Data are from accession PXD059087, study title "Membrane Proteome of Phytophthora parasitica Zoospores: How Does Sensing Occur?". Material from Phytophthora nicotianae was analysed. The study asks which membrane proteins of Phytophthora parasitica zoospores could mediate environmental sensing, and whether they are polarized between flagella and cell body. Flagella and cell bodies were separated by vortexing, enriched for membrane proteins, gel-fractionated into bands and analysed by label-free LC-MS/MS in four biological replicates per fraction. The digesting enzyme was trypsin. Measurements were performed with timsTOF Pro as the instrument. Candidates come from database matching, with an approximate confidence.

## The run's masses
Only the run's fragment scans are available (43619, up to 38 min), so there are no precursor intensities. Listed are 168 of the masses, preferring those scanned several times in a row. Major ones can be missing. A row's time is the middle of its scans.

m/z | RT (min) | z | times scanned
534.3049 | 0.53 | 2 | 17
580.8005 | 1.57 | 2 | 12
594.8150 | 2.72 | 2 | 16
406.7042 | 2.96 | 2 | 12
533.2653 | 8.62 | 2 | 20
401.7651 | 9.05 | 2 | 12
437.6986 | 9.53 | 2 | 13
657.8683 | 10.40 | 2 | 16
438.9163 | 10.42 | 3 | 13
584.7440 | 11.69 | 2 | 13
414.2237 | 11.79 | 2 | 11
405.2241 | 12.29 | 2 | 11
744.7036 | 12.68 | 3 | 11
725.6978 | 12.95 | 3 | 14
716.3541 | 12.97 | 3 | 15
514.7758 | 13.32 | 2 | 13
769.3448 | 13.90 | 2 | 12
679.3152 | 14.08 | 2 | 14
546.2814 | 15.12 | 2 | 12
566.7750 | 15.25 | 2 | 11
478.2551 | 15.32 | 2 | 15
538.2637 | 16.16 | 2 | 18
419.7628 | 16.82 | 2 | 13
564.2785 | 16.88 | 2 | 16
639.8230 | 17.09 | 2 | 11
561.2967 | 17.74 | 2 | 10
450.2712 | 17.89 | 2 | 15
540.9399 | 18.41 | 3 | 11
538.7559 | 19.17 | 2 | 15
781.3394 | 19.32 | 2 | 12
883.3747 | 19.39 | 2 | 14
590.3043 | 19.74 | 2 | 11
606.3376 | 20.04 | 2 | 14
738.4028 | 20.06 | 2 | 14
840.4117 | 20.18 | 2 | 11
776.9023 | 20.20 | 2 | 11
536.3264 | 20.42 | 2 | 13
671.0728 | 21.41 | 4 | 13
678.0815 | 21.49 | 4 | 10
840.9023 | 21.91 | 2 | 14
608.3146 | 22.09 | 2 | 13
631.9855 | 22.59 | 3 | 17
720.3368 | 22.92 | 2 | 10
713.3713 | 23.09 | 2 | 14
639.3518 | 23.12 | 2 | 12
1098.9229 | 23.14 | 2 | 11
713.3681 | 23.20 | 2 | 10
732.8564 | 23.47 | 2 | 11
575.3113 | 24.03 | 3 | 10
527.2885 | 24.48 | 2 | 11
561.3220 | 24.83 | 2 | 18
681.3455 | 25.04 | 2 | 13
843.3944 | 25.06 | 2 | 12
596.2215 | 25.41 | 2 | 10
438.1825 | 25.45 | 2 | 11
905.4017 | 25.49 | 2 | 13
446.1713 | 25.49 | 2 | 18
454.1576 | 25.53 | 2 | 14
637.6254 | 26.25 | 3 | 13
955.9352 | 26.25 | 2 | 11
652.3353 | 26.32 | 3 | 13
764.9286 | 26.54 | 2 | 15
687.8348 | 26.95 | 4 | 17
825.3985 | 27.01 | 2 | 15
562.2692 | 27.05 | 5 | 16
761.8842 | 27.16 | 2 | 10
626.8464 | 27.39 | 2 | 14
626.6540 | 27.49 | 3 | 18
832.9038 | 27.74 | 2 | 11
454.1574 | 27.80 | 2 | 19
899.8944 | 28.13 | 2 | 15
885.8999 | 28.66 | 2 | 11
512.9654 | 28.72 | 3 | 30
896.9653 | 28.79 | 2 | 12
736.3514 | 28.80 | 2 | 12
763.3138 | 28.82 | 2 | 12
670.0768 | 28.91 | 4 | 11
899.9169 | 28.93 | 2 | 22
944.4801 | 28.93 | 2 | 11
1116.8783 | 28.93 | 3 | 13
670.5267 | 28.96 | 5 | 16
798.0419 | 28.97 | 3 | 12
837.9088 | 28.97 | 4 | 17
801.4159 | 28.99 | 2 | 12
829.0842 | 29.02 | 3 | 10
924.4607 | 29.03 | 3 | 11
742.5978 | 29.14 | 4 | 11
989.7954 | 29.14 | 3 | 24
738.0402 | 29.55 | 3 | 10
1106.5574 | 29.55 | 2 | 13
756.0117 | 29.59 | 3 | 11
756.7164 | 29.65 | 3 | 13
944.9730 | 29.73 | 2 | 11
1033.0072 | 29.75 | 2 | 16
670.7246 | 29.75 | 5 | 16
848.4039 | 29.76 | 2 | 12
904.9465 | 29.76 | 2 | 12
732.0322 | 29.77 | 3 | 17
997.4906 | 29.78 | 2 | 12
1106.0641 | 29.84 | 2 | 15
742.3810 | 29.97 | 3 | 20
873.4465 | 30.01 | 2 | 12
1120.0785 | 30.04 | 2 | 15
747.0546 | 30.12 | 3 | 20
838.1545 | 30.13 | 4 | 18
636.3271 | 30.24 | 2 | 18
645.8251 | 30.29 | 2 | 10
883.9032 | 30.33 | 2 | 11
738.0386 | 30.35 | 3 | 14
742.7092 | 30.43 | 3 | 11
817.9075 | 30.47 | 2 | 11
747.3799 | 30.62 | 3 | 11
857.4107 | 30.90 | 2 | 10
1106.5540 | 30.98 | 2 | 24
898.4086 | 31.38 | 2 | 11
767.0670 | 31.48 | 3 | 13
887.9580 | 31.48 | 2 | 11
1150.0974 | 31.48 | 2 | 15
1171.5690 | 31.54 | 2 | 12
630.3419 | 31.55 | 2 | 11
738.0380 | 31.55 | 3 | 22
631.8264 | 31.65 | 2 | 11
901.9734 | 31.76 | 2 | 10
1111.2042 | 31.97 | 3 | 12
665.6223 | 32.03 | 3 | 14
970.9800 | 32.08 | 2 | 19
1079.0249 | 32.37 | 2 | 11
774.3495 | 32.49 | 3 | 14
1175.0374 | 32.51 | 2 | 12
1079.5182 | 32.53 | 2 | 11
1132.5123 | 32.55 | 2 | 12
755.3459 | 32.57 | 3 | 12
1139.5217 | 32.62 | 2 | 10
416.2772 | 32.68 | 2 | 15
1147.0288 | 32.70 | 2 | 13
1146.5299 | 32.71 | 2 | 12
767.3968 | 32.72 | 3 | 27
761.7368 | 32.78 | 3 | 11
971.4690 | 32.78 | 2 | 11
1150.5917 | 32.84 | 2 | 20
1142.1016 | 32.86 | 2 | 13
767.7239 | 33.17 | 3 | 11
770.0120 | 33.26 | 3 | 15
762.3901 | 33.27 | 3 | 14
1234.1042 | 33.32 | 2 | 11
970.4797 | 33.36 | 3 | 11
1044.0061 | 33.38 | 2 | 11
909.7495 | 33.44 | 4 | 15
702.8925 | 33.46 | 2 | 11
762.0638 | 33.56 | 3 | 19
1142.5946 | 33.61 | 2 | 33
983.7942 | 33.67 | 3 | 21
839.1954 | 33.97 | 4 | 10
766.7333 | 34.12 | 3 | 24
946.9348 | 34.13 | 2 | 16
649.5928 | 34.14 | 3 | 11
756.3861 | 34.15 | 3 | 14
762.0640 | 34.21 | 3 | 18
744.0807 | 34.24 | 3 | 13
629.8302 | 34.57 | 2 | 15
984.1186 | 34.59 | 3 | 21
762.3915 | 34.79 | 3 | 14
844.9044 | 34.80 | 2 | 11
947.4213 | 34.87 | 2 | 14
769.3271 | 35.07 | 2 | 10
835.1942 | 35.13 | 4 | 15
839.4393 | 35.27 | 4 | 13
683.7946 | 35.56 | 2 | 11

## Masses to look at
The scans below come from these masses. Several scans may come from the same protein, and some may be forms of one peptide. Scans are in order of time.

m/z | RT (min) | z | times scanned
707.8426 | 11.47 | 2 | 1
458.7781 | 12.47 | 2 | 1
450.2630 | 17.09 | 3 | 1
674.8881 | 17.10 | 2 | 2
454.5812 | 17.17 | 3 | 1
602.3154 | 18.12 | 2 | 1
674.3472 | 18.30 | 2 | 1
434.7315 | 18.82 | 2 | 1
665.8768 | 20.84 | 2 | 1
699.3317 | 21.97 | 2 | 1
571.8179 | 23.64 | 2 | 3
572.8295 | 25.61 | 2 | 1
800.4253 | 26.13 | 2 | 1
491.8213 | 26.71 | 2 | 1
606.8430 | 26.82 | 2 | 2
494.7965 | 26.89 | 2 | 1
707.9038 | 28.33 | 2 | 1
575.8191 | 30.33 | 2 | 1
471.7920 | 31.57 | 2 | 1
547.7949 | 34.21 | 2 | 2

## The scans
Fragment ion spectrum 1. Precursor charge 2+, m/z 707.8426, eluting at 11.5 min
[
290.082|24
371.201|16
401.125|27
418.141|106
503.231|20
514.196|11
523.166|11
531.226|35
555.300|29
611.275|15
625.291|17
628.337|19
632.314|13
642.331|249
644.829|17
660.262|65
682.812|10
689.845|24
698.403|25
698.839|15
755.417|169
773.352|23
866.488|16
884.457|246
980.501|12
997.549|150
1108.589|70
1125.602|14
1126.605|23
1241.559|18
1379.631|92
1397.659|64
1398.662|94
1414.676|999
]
Peptide candidates: {"C[+57.0215]EQLEISGSHVR": "firm, 99%"}
Protein: Ribosomal protein L13 (AM587_10011751, W2JUG3)
Peak annotations:
290.082 → b2
418.141 → b3
503.231 → a4
514.196 → b4-NH3
531.226 → b4
555.300 → y5
642.331 → y6
660.262 → b5
698.839 → precursor-H2O(2+)
755.417 → y7
773.352 → b6
884.457 → y8
980.501 → y9-NH3
997.549 → y9
1108.589 → y10-NH3
1125.602 → y10
1414.676 → precursor

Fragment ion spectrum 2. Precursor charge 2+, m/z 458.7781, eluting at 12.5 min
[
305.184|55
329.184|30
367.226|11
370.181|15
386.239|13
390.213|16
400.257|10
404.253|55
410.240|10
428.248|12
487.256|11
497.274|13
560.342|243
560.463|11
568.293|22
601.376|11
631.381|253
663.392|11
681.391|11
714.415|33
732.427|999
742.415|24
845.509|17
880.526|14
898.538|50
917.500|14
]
Peptide candidates: {"AITAGVVSAK": "firm, 99%"}
Protein: Eukaryotic translation initiation factor 3 subunit M (AM587_10012272, W2MJJ7)
Peak annotations:
305.184 → y3
329.184 → int TAGV
386.239 → y4-H2O
404.253 → y4
560.342 → y6
631.381 → y7
681.391 → b8-H2O
714.415 → y8-H2O
732.427 → y8
845.509 → y9

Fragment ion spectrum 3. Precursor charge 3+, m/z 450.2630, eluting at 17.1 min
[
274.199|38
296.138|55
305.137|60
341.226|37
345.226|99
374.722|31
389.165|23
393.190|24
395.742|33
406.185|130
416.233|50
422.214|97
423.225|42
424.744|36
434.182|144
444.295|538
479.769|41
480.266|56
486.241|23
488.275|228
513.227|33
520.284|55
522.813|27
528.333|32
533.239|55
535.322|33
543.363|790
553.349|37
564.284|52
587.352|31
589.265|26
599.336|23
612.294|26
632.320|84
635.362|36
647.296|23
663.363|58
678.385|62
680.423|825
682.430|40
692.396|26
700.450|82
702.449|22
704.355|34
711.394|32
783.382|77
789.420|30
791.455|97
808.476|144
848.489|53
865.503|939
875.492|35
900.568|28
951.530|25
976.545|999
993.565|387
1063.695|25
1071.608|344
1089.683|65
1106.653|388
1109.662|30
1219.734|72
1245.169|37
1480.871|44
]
Peptide candidates: {"ELLQGQHVVAVR": "firm, 99%"}
Protein: Ribosomal protein L13 (AM587_10011751, W2JUG3)
Peak annotations:
345.226 → y3
422.214 → int GQHV
424.744 → y8-NH3(2+)
444.295 → y4
543.363 → y5
680.423 → y6
791.455 → y7-NH3
808.476 → y7
865.503 → y8
976.545 → y9-NH3
993.565 → y9
1106.653 → y10
1219.734 → y11

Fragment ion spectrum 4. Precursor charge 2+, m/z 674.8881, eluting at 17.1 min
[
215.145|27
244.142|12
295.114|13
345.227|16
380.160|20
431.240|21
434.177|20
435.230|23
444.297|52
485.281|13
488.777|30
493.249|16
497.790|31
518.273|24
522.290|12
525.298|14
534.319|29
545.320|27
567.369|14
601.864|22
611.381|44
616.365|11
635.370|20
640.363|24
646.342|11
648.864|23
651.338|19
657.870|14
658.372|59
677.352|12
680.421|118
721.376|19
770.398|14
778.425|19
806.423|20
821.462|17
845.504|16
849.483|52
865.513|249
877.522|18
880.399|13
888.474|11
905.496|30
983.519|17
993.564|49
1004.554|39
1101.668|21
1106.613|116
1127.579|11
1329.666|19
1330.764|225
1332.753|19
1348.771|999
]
The same neutral mass as scan 3, at another charge and at about the same time. Shared peaks include that scan's y3, y4, y6, y8 and y9.
Peptide candidates: {"ELLQGQHVVAVR": "firm, 99%"}
Protein: Ribosomal protein L13 (AM587_10011751, W2JUG3)
Peak annotations:
215.145 → a2
345.227 → y3
444.297 → y4
488.777 → y9-NH3(2+)
545.320 → y10-NH3(2+)
601.864 → y11-NH3(2+)
651.338 → b6-H2O
680.421 → y6
778.425 → a7
806.423 → b7
865.513 → y8
888.474 → b8-NH3
905.496 → b8
993.564 → y9
1004.554 → b9

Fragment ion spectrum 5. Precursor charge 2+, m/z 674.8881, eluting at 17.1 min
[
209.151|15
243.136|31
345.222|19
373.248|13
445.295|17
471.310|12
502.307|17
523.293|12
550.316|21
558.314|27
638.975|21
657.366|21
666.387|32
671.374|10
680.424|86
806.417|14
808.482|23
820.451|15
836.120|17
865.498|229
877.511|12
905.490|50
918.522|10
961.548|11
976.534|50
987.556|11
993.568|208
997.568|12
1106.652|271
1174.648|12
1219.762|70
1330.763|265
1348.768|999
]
The same precursor as scan 4 and at about the same time. Shared peaks include that scan's b7, b8, y3, y6, y8 and y9.
Peptide candidates: {"ELLQGQHVVAVR": "firm, 99%"}
Protein: Ribosomal protein L13 (AM587_10011751, W2JUG3)
Peak annotations:
243.136 → b2
345.222 → y3
523.293 → b5-H2O
666.387 → precursor-NH3(2+)
680.424 → y6
806.417 → b7
808.482 → y7
865.498 → y8
905.490 → b8
976.534 → y9-NH3
993.568 → y9
1106.652 → y10
1174.648 → b11
1348.768 → precursor

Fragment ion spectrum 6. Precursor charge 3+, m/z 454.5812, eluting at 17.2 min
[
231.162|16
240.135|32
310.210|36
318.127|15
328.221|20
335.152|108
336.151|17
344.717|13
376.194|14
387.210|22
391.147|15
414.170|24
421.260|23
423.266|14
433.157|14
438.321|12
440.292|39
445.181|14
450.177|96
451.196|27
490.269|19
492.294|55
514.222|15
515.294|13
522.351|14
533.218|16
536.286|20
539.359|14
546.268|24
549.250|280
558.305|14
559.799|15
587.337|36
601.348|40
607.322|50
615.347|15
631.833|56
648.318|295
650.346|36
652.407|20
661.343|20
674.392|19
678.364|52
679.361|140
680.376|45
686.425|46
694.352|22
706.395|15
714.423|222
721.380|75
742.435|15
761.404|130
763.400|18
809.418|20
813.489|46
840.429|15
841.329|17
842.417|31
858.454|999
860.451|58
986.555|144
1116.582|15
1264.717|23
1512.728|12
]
Peptide candidates: {"VFEKPIVVDC[+57.0215]R": "firm, 99%"}
Protein: Ribosomal protein L13 (AM587_10011751, W2JUG3)
Peak annotations:
318.127 → y2-NH3
335.152 → y2
376.194 → b3
433.157 → y3-NH3
450.177 → y3
549.250 → y4
558.305 → y9(2+)
601.348 → b5
631.833 → y10(2+)
648.318 → y5
686.425 → a6
714.423 → b6
761.404 → y6
813.489 → b7
858.454 → y7
986.555 → y8

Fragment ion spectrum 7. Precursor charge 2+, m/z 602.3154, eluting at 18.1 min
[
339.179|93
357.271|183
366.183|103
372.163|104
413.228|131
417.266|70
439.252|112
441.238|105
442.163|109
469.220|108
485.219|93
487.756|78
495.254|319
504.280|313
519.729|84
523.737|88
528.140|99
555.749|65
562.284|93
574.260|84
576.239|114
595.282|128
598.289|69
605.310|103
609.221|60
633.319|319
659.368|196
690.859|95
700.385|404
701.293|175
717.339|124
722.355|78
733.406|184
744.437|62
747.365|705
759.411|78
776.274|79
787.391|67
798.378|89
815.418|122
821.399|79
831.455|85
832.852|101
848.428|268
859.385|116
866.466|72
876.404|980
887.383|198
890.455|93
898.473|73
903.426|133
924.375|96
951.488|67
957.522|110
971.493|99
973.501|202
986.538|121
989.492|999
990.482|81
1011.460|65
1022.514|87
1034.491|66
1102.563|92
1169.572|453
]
Peptide candidates: {"TLIENESLER": "firm, 99%"}
Protein: C2 NT-type domain-containing protein (L916_08339, W2J225)
Peak annotations:
439.252 → b4-H2O
495.254 → y8(2+)
504.280 → y4
633.319 → y5
747.365 → y6
787.391 → b7
859.385 → y7-NH3
876.404 → y7
971.493 → y8-H2O
989.492 → y8
1102.563 → y9

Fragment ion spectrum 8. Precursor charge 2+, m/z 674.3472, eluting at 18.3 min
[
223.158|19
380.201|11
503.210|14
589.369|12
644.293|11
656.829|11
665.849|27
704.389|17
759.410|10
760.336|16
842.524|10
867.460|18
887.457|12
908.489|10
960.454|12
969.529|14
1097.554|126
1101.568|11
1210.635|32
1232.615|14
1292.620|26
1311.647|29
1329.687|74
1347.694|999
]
Peptide candidates: {"HLETYDVTTIR": "firm, 99%"}
Protein: asparagine synthase (glutamine-hydrolyzing) (L914_00661, W2P812)
Peak annotations:
223.158 → a2
589.369 → y5
704.389 → y6
867.460 → y7
1097.554 → y9
1210.635 → y10
1347.694 → precursor

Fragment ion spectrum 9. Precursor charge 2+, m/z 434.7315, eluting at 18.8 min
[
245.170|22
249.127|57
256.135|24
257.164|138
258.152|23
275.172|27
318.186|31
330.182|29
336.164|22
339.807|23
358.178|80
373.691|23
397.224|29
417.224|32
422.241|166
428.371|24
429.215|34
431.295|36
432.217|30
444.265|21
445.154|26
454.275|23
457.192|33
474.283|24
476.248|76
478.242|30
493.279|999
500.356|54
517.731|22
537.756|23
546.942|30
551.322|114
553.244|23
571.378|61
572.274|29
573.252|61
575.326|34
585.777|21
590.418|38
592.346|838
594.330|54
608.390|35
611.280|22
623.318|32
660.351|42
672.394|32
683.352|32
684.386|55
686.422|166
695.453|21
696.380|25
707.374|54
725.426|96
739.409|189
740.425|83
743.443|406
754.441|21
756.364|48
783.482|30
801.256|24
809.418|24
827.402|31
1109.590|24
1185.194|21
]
Peptide candidates: {"EFVAFQK": "good, 95%"}
Protein: Eukaryotic translation initiation factor 3 subunit M (AM587_10012272, W2MJJ7)
Peak annotations:
249.127 → a2
275.172 → y2
358.178 → b3-H2O
422.241 → y3
429.215 → b4-H2O
476.248 → y4-NH3
493.279 → y4
575.326 → y5-NH3
592.346 → y5
739.409 → y6

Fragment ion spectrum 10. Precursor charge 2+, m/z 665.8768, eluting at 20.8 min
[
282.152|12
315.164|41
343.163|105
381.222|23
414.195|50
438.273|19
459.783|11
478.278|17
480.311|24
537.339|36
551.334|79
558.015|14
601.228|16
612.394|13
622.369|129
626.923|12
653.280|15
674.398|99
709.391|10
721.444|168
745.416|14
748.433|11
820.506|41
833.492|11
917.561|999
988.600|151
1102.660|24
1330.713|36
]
Peptide candidates: {"NDLAPVVAAVHPK": "firm, 99%"}
Protein: Eukaryotic translation initiation factor 3 subunit M (AM587_10012272, W2MJJ7)
Peak annotations:
315.164 → a3
343.163 → b3
381.222 → y3
414.195 → b4
438.273 → int PVVAA
537.339 → int PVVAAV
551.334 → y5
622.369 → y6
709.391 → b7
721.444 → y7
820.506 → y8
917.561 → y9
988.600 → y10

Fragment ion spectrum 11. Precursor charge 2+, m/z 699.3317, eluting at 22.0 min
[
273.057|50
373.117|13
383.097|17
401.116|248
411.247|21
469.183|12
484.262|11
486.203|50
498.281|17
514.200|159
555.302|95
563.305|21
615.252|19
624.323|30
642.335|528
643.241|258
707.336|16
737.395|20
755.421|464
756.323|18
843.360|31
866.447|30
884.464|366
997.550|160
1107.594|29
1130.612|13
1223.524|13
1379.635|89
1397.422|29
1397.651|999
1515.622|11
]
Compared with scan 1, this peptide measures about 17.02 Da lighter. Recurring here: scan 1's y5, y6, y7, y8 and y9. Moved by the same mass: scan 1's b2 to 273.057, b3 to 401.116, b4 to 514.200, b5 to 643.241, b6 to 756.323.
Peptide candidates: {"C[+39.9949]EQLEISGSHVR": "fair, 75%"}
Protein: Ribosomal protein L13 (AM587_10011751, W2JUG3), if the peptide is right
Peak annotations:
273.057 → b2
373.117 → a3
401.116 → b3
411.247 → y3
486.203 → a4
498.281 → y4
514.200 → b4
555.302 → y5
563.305 → y10(2+)
615.252 → a5
624.323 → y6-H2O
642.335 → y6
643.241 → b5
755.421 → y7
756.323 → b6
843.360 → b7
866.447 → y8-H2O
884.464 → y8
997.550 → y9
1107.594 → y10-H2O
1397.651 → precursor

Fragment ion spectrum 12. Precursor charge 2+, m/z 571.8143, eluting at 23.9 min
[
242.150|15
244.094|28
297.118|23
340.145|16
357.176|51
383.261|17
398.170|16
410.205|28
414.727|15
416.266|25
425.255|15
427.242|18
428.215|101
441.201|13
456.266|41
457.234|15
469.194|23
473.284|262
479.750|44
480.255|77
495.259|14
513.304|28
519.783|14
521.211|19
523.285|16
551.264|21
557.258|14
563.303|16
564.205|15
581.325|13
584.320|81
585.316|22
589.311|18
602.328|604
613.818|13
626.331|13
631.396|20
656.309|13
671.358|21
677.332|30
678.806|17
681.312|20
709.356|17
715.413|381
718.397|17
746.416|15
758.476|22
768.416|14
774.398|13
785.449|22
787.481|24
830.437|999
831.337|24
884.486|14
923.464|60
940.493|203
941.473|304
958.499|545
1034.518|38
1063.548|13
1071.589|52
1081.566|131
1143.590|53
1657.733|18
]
Peptide candidates: {"ALQDLEGQLR": "firm, 99%"}
Protein: C2 NT-type domain-containing protein (L916_08339, W2J225)
Peak annotations:
242.150 → int LQ
244.094 → int QD
357.176 → int LQD
410.205 → b4-H2O
416.266 → y3
428.215 → b4
473.284 → y4
479.750 → y8(2+)
523.285 → b5-H2O
563.303 → precursor-NH3(2+)
584.320 → y5-H2O
602.328 → y5
709.356 → b7-H2O
715.413 → y6
830.437 → y7
940.493 → y8-H2O
941.473 → y8-NH3
958.499 → y8
1071.589 → y9

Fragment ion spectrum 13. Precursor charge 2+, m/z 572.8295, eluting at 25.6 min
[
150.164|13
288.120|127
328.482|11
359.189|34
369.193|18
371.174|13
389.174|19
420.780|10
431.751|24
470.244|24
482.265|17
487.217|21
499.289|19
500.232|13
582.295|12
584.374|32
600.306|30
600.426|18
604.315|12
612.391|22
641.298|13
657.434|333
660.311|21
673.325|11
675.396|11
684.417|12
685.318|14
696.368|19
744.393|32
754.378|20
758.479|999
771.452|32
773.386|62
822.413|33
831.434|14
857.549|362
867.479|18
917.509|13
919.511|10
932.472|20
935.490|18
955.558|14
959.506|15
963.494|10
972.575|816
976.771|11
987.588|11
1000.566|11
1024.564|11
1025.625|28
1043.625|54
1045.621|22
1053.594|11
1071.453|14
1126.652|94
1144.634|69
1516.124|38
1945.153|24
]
Peptide candidates: {"TADVTGNILLK": "firm, 99%"}
Protein: Elongation factor Tu (L914_08903, W2GTJ3)
Peak annotations:
288.120 → b3
641.298 → b7-H2O
657.434 → y6
754.378 → b8-H2O
758.479 → y7
857.549 → y8
955.558 → y9-NH3
972.575 → y9

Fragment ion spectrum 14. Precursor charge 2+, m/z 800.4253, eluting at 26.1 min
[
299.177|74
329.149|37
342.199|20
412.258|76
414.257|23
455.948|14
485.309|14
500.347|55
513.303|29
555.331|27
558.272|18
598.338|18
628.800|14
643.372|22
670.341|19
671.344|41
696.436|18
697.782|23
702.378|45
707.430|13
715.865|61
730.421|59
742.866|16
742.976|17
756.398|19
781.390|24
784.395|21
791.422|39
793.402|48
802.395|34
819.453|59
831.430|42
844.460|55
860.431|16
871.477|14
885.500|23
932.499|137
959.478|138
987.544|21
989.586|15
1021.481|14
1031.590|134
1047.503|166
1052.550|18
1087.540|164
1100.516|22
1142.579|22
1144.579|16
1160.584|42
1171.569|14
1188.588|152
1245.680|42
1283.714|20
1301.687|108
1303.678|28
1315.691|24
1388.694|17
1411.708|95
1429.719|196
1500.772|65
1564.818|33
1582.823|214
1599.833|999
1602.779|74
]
Peptide candidates: {"VAQLTQDNDDLVIR": "firm, 99%"}
Protein: C2 NT-type domain-containing protein (L916_08339, W2J225)
Peak annotations:
299.177 → b3
412.258 → b4
485.309 → a5
500.347 → y4
513.303 → b5
730.421 → y6
756.398 → b7
791.422 → precursor-H2O(2+)
844.460 → y7
959.478 → y8
1087.540 → y9
1171.569 → y10-NH3
1188.588 → y10
1301.687 → y11
1411.708 → y12-H2O
1429.719 → y12
1500.772 → y13
1599.833 → precursor

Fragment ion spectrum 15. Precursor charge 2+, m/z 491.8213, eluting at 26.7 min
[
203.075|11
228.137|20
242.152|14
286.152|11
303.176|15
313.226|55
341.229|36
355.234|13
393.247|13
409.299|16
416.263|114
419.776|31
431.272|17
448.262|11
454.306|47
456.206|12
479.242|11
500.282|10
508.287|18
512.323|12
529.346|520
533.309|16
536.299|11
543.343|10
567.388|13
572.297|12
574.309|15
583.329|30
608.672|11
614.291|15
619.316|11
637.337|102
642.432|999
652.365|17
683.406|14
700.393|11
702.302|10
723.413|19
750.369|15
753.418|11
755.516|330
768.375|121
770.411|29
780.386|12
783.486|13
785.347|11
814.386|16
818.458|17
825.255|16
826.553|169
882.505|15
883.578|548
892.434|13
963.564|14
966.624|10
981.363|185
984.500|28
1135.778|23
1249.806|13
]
Peptide candidates: {"VGAIIIIQR": "good, 90%"}
Protein: Uncharacterized protein (L914_14633, W2MUL8)
Peak annotations:
228.137 → b3
242.152 → int IQ
286.152 → y2-NH3
303.176 → y2
355.234 → int IIQ
416.263 → y3
454.306 → b5
512.323 → y4-NH3
529.346 → y4
567.388 → b6
642.432 → y5
755.516 → y6
826.553 → y7
883.578 → y8

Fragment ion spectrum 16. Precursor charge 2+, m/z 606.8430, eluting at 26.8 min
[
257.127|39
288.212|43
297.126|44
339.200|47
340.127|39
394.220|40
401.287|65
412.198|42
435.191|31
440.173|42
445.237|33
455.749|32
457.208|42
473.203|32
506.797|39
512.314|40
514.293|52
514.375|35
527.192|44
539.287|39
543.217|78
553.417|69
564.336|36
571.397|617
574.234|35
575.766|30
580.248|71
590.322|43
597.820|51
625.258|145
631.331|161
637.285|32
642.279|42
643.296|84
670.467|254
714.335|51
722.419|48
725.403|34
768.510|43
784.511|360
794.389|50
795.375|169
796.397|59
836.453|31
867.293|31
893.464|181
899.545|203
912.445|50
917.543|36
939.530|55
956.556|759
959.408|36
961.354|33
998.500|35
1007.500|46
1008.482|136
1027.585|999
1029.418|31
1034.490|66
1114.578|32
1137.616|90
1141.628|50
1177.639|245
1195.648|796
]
Peptide candidates: {"GQAGDNVGLLLR": "firm, 99%"}
Protein: Elongation factor Tu (L914_08903, W2GTJ3)
Peak annotations:
257.127 → b3
297.126 → b4-NH3
401.287 → y3
514.293 → y10(2+)
514.375 → y4
543.217 → b6
571.397 → y5
625.258 → b7-NH3
642.279 → b7
670.467 → y6
784.511 → y7
794.389 → b9-H2O
795.375 → b9-NH3
899.545 → y8
939.530 → y9-NH3
956.556 → y9
1027.585 → y10
1137.616 → y11-H2O

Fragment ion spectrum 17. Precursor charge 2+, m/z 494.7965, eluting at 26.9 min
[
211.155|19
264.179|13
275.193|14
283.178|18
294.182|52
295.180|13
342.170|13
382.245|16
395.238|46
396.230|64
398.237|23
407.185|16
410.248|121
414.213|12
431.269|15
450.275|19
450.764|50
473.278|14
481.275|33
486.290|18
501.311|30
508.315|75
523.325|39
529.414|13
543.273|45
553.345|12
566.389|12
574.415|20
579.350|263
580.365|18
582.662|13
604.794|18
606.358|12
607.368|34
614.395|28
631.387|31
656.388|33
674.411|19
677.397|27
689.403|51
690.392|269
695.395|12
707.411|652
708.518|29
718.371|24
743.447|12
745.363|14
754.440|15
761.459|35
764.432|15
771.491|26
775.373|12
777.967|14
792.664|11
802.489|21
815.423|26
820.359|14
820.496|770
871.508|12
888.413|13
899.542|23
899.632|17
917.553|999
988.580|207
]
Peptide candidates: {"APLQLKYR": "fair, 75%"}
Protein: Uncharacterized protein (L917_20991, W2JZ48), if the peptide is right
Peak annotations:
382.245 → a4
410.248 → b4
450.764 → y7-NH3(2+)
486.290 → precursor-NH3(2+)
523.325 → b5
579.350 → y4
690.392 → y5-NH3
707.411 → y5
820.496 → y6
917.553 → y7

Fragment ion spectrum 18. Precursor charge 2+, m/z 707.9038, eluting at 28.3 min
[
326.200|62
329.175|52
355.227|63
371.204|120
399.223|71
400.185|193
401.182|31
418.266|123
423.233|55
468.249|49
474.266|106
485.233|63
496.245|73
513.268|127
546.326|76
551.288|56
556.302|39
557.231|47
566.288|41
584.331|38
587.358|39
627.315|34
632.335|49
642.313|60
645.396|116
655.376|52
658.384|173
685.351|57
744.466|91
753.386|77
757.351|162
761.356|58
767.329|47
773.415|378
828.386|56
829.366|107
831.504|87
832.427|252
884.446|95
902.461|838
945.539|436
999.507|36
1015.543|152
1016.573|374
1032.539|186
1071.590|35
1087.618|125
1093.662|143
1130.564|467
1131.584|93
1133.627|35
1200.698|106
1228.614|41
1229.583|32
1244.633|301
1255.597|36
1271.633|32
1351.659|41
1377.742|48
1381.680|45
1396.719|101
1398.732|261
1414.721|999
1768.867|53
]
Peptide candidates: {"VDLAANSVVQASLK": "firm, 99%"}
Protein: Eukaryotic translation initiation factor 3 subunit M (AM587_10012272, W2MJJ7)
Peak annotations:
399.223 → b4
418.266 → y4
546.326 → y5
566.288 → b6-H2O
645.396 → y6
744.466 → y7
753.386 → b8-NH3
831.504 → y8
945.539 → y9
1016.573 → y10
1087.618 → y11
1200.698 → y12

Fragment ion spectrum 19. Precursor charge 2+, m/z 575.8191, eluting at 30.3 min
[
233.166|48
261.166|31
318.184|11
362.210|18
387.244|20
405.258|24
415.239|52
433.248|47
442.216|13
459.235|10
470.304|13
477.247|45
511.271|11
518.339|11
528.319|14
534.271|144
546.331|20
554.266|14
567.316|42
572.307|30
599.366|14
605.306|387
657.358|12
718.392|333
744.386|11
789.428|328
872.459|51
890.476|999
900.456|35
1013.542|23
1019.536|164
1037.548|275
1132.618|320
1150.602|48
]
Peptide candidates: {"IFTAIAGWGSK": "firm, 99%"}
Protein: Aquaporin-10 (AM587_10000014, A0A0W8DYY8)
Peak annotations:
233.166 → a2
362.210 → b3
415.239 → b4-H2O
433.248 → b4
459.235 → y4-H2O
477.247 → y4
518.339 → a5
528.319 → b5-H2O
534.271 → y5
546.331 → b5
605.306 → y6
718.392 → y7
789.428 → y8
872.459 → y9-H2O
890.476 → y9
1019.536 → y10-H2O
1037.548 → y10

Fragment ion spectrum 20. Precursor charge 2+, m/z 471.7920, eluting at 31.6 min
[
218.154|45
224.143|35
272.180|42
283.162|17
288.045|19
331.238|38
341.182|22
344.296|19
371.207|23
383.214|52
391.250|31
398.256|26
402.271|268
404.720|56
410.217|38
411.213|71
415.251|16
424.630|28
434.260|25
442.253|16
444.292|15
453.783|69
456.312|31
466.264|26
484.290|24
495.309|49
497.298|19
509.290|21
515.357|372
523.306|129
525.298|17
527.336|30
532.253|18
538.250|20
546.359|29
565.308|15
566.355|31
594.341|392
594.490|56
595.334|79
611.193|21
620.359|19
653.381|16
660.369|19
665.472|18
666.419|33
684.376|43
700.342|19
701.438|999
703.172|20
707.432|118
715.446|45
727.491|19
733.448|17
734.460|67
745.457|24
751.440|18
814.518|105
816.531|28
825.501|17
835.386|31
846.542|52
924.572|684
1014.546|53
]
Peptide candidates: {"QLWLALAK": "firm, 99%"}
Protein: Adenylosuccinate lyase (AM587_10009199, W2H3J0)
Peak annotations:
218.154 → y2
224.143 → b2-H2O
331.238 → y3
371.207 → int WLA
402.271 → y4
410.217 → b3-H2O
484.290 → int LWLA
515.357 → y5
523.306 → b4-H2O
594.341 → b5-H2O
595.334 → b5-NH3
701.438 → y6
707.432 → b6-H2O
814.518 → y7

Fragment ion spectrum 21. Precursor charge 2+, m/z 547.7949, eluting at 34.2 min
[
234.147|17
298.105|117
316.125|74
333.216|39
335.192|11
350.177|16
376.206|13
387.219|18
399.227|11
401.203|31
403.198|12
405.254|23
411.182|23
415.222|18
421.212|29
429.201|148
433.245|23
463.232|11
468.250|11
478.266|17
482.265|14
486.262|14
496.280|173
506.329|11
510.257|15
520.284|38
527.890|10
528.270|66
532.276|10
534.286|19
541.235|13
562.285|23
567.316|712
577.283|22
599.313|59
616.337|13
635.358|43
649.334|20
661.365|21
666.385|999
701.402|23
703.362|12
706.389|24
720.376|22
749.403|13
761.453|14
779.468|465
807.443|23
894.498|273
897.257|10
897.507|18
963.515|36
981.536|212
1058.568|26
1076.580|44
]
Peptide candidates: {"[+42.0106]-ASDLVAYVSK": "firm, 99%"}
Protein: Eukaryotic translation initiation factor 3 subunit M (AM587_10012272, W2MJJ7)
Peak annotations:
234.147 → y2
298.105 → b3-H2O
333.216 → y3
399.227 → int DLVA
401.203 → a4
415.222 → int SDLV
421.212 → int AYVS
429.201 → b4
433.245 → int VAYV
478.266 → y4-H2O
482.265 → y9-H2O(2+)
496.280 → y4
510.257 → b5-H2O
528.270 → b5
567.316 → y5
599.313 → b6
666.385 → y6
761.453 → y7-H2O
779.468 → y7
894.498 → y8
963.515 → y9-H2O
981.536 → y9

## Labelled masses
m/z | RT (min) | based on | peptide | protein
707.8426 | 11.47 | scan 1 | C[+57.0215]EQLEISGSHVR | Ribosomal protein L13 (W2JUG3)
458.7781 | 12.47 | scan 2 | AITAGVVSAK | Eukaryotic translation initiation factor 3 subunit M (W2MJJ7)
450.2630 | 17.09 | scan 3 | ELLQGQHVVAVR | Ribosomal protein L13 (W2JUG3)
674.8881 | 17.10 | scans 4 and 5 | ELLQGQHVVAVR | Ribosomal protein L13 (W2JUG3)
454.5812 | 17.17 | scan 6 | VFEKPIVVDC[+57.0215]R | Ribosomal protein L13 (W2JUG3)
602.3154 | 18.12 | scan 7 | TLIENESLER | C2 NT-type domain-containing protein (W2J225)
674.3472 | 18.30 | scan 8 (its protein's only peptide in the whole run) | HLETYDVTTIR | asparagine synthase (glutamine-hydrolyzing) (W2P812) (rests on one peptide)
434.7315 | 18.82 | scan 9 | EFVAFQK | Eukaryotic translation initiation factor 3 subunit M (W2MJJ7)
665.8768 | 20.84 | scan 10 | NDLAPVVAAVHPK | Eukaryotic translation initiation factor 3 subunit M (W2MJJ7)
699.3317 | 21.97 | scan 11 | C[+39.9949]EQLEISGSHVR (uncertain) | Ribosomal protein L13 (W2JUG3), if the peptide is right
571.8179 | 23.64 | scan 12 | ALQDLEGQLR | C2 NT-type domain-containing protein (W2J225)
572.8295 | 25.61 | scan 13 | TADVTGNILLK | Elongation factor Tu (W2GTJ3)
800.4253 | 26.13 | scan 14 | VAQLTQDNDDLVIR | C2 NT-type domain-containing protein (W2J225)
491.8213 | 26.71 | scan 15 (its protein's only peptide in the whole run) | VGAIIIIQR | Uncharacterized protein (W2MUL8) (rests on one peptide)
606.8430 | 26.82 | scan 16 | GQAGDNVGLLLR | Elongation factor Tu (W2GTJ3)
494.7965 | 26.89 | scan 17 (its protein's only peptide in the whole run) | APLQLKYR (uncertain) | Uncharacterized protein (W2JZ48), if the peptide is right (rests on one peptide)
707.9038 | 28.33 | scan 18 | VDLAANSVVQASLK | Eukaryotic translation initiation factor 3 subunit M (W2MJJ7)
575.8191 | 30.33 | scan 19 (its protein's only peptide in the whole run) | IFTAIAGWGSK | Aquaporin-10 (A0A0W8DYY8) (rests on one peptide)
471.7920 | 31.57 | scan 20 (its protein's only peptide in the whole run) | QLWLALAK | Adenylosuccinate lyase (W2H3J0) (rests on one peptide)
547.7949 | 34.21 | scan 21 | [+42.0106]-ASDLVAYVSK | Eukaryotic translation initiation factor 3 subunit M (W2MJJ7)

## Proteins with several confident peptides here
- Scans 1, 3, 4, 5 and 6: 3 peptides of Ribosomal protein L13 (AM587_10011751, W2JUG3). These scans cover residues 2-12 and 26-49 of its 203 residues. Scan 11 may belong here too.
- Scans 2, 9, 10, 18 and 21: 5 peptides of Eukaryotic translation initiation factor 3 subunit M (AM587_10012272, W2MJJ7). These scans cover residues 2-11, 28-40, 211-224, 242-248 and 306-315 of its 369 residues.
- Scans 7, 12 and 14: 3 peptides of C2 NT-type domain-containing protein (L916_08339, W2J225). These scans cover residues 262-271, 684-693 and 768-781 of its 794 residues.
- Scans 13 and 16: 2 peptides of Elongation factor Tu (L914_08903, W2GTJ3). These scans cover residues 317-328 and 383-393 of its 442 residues.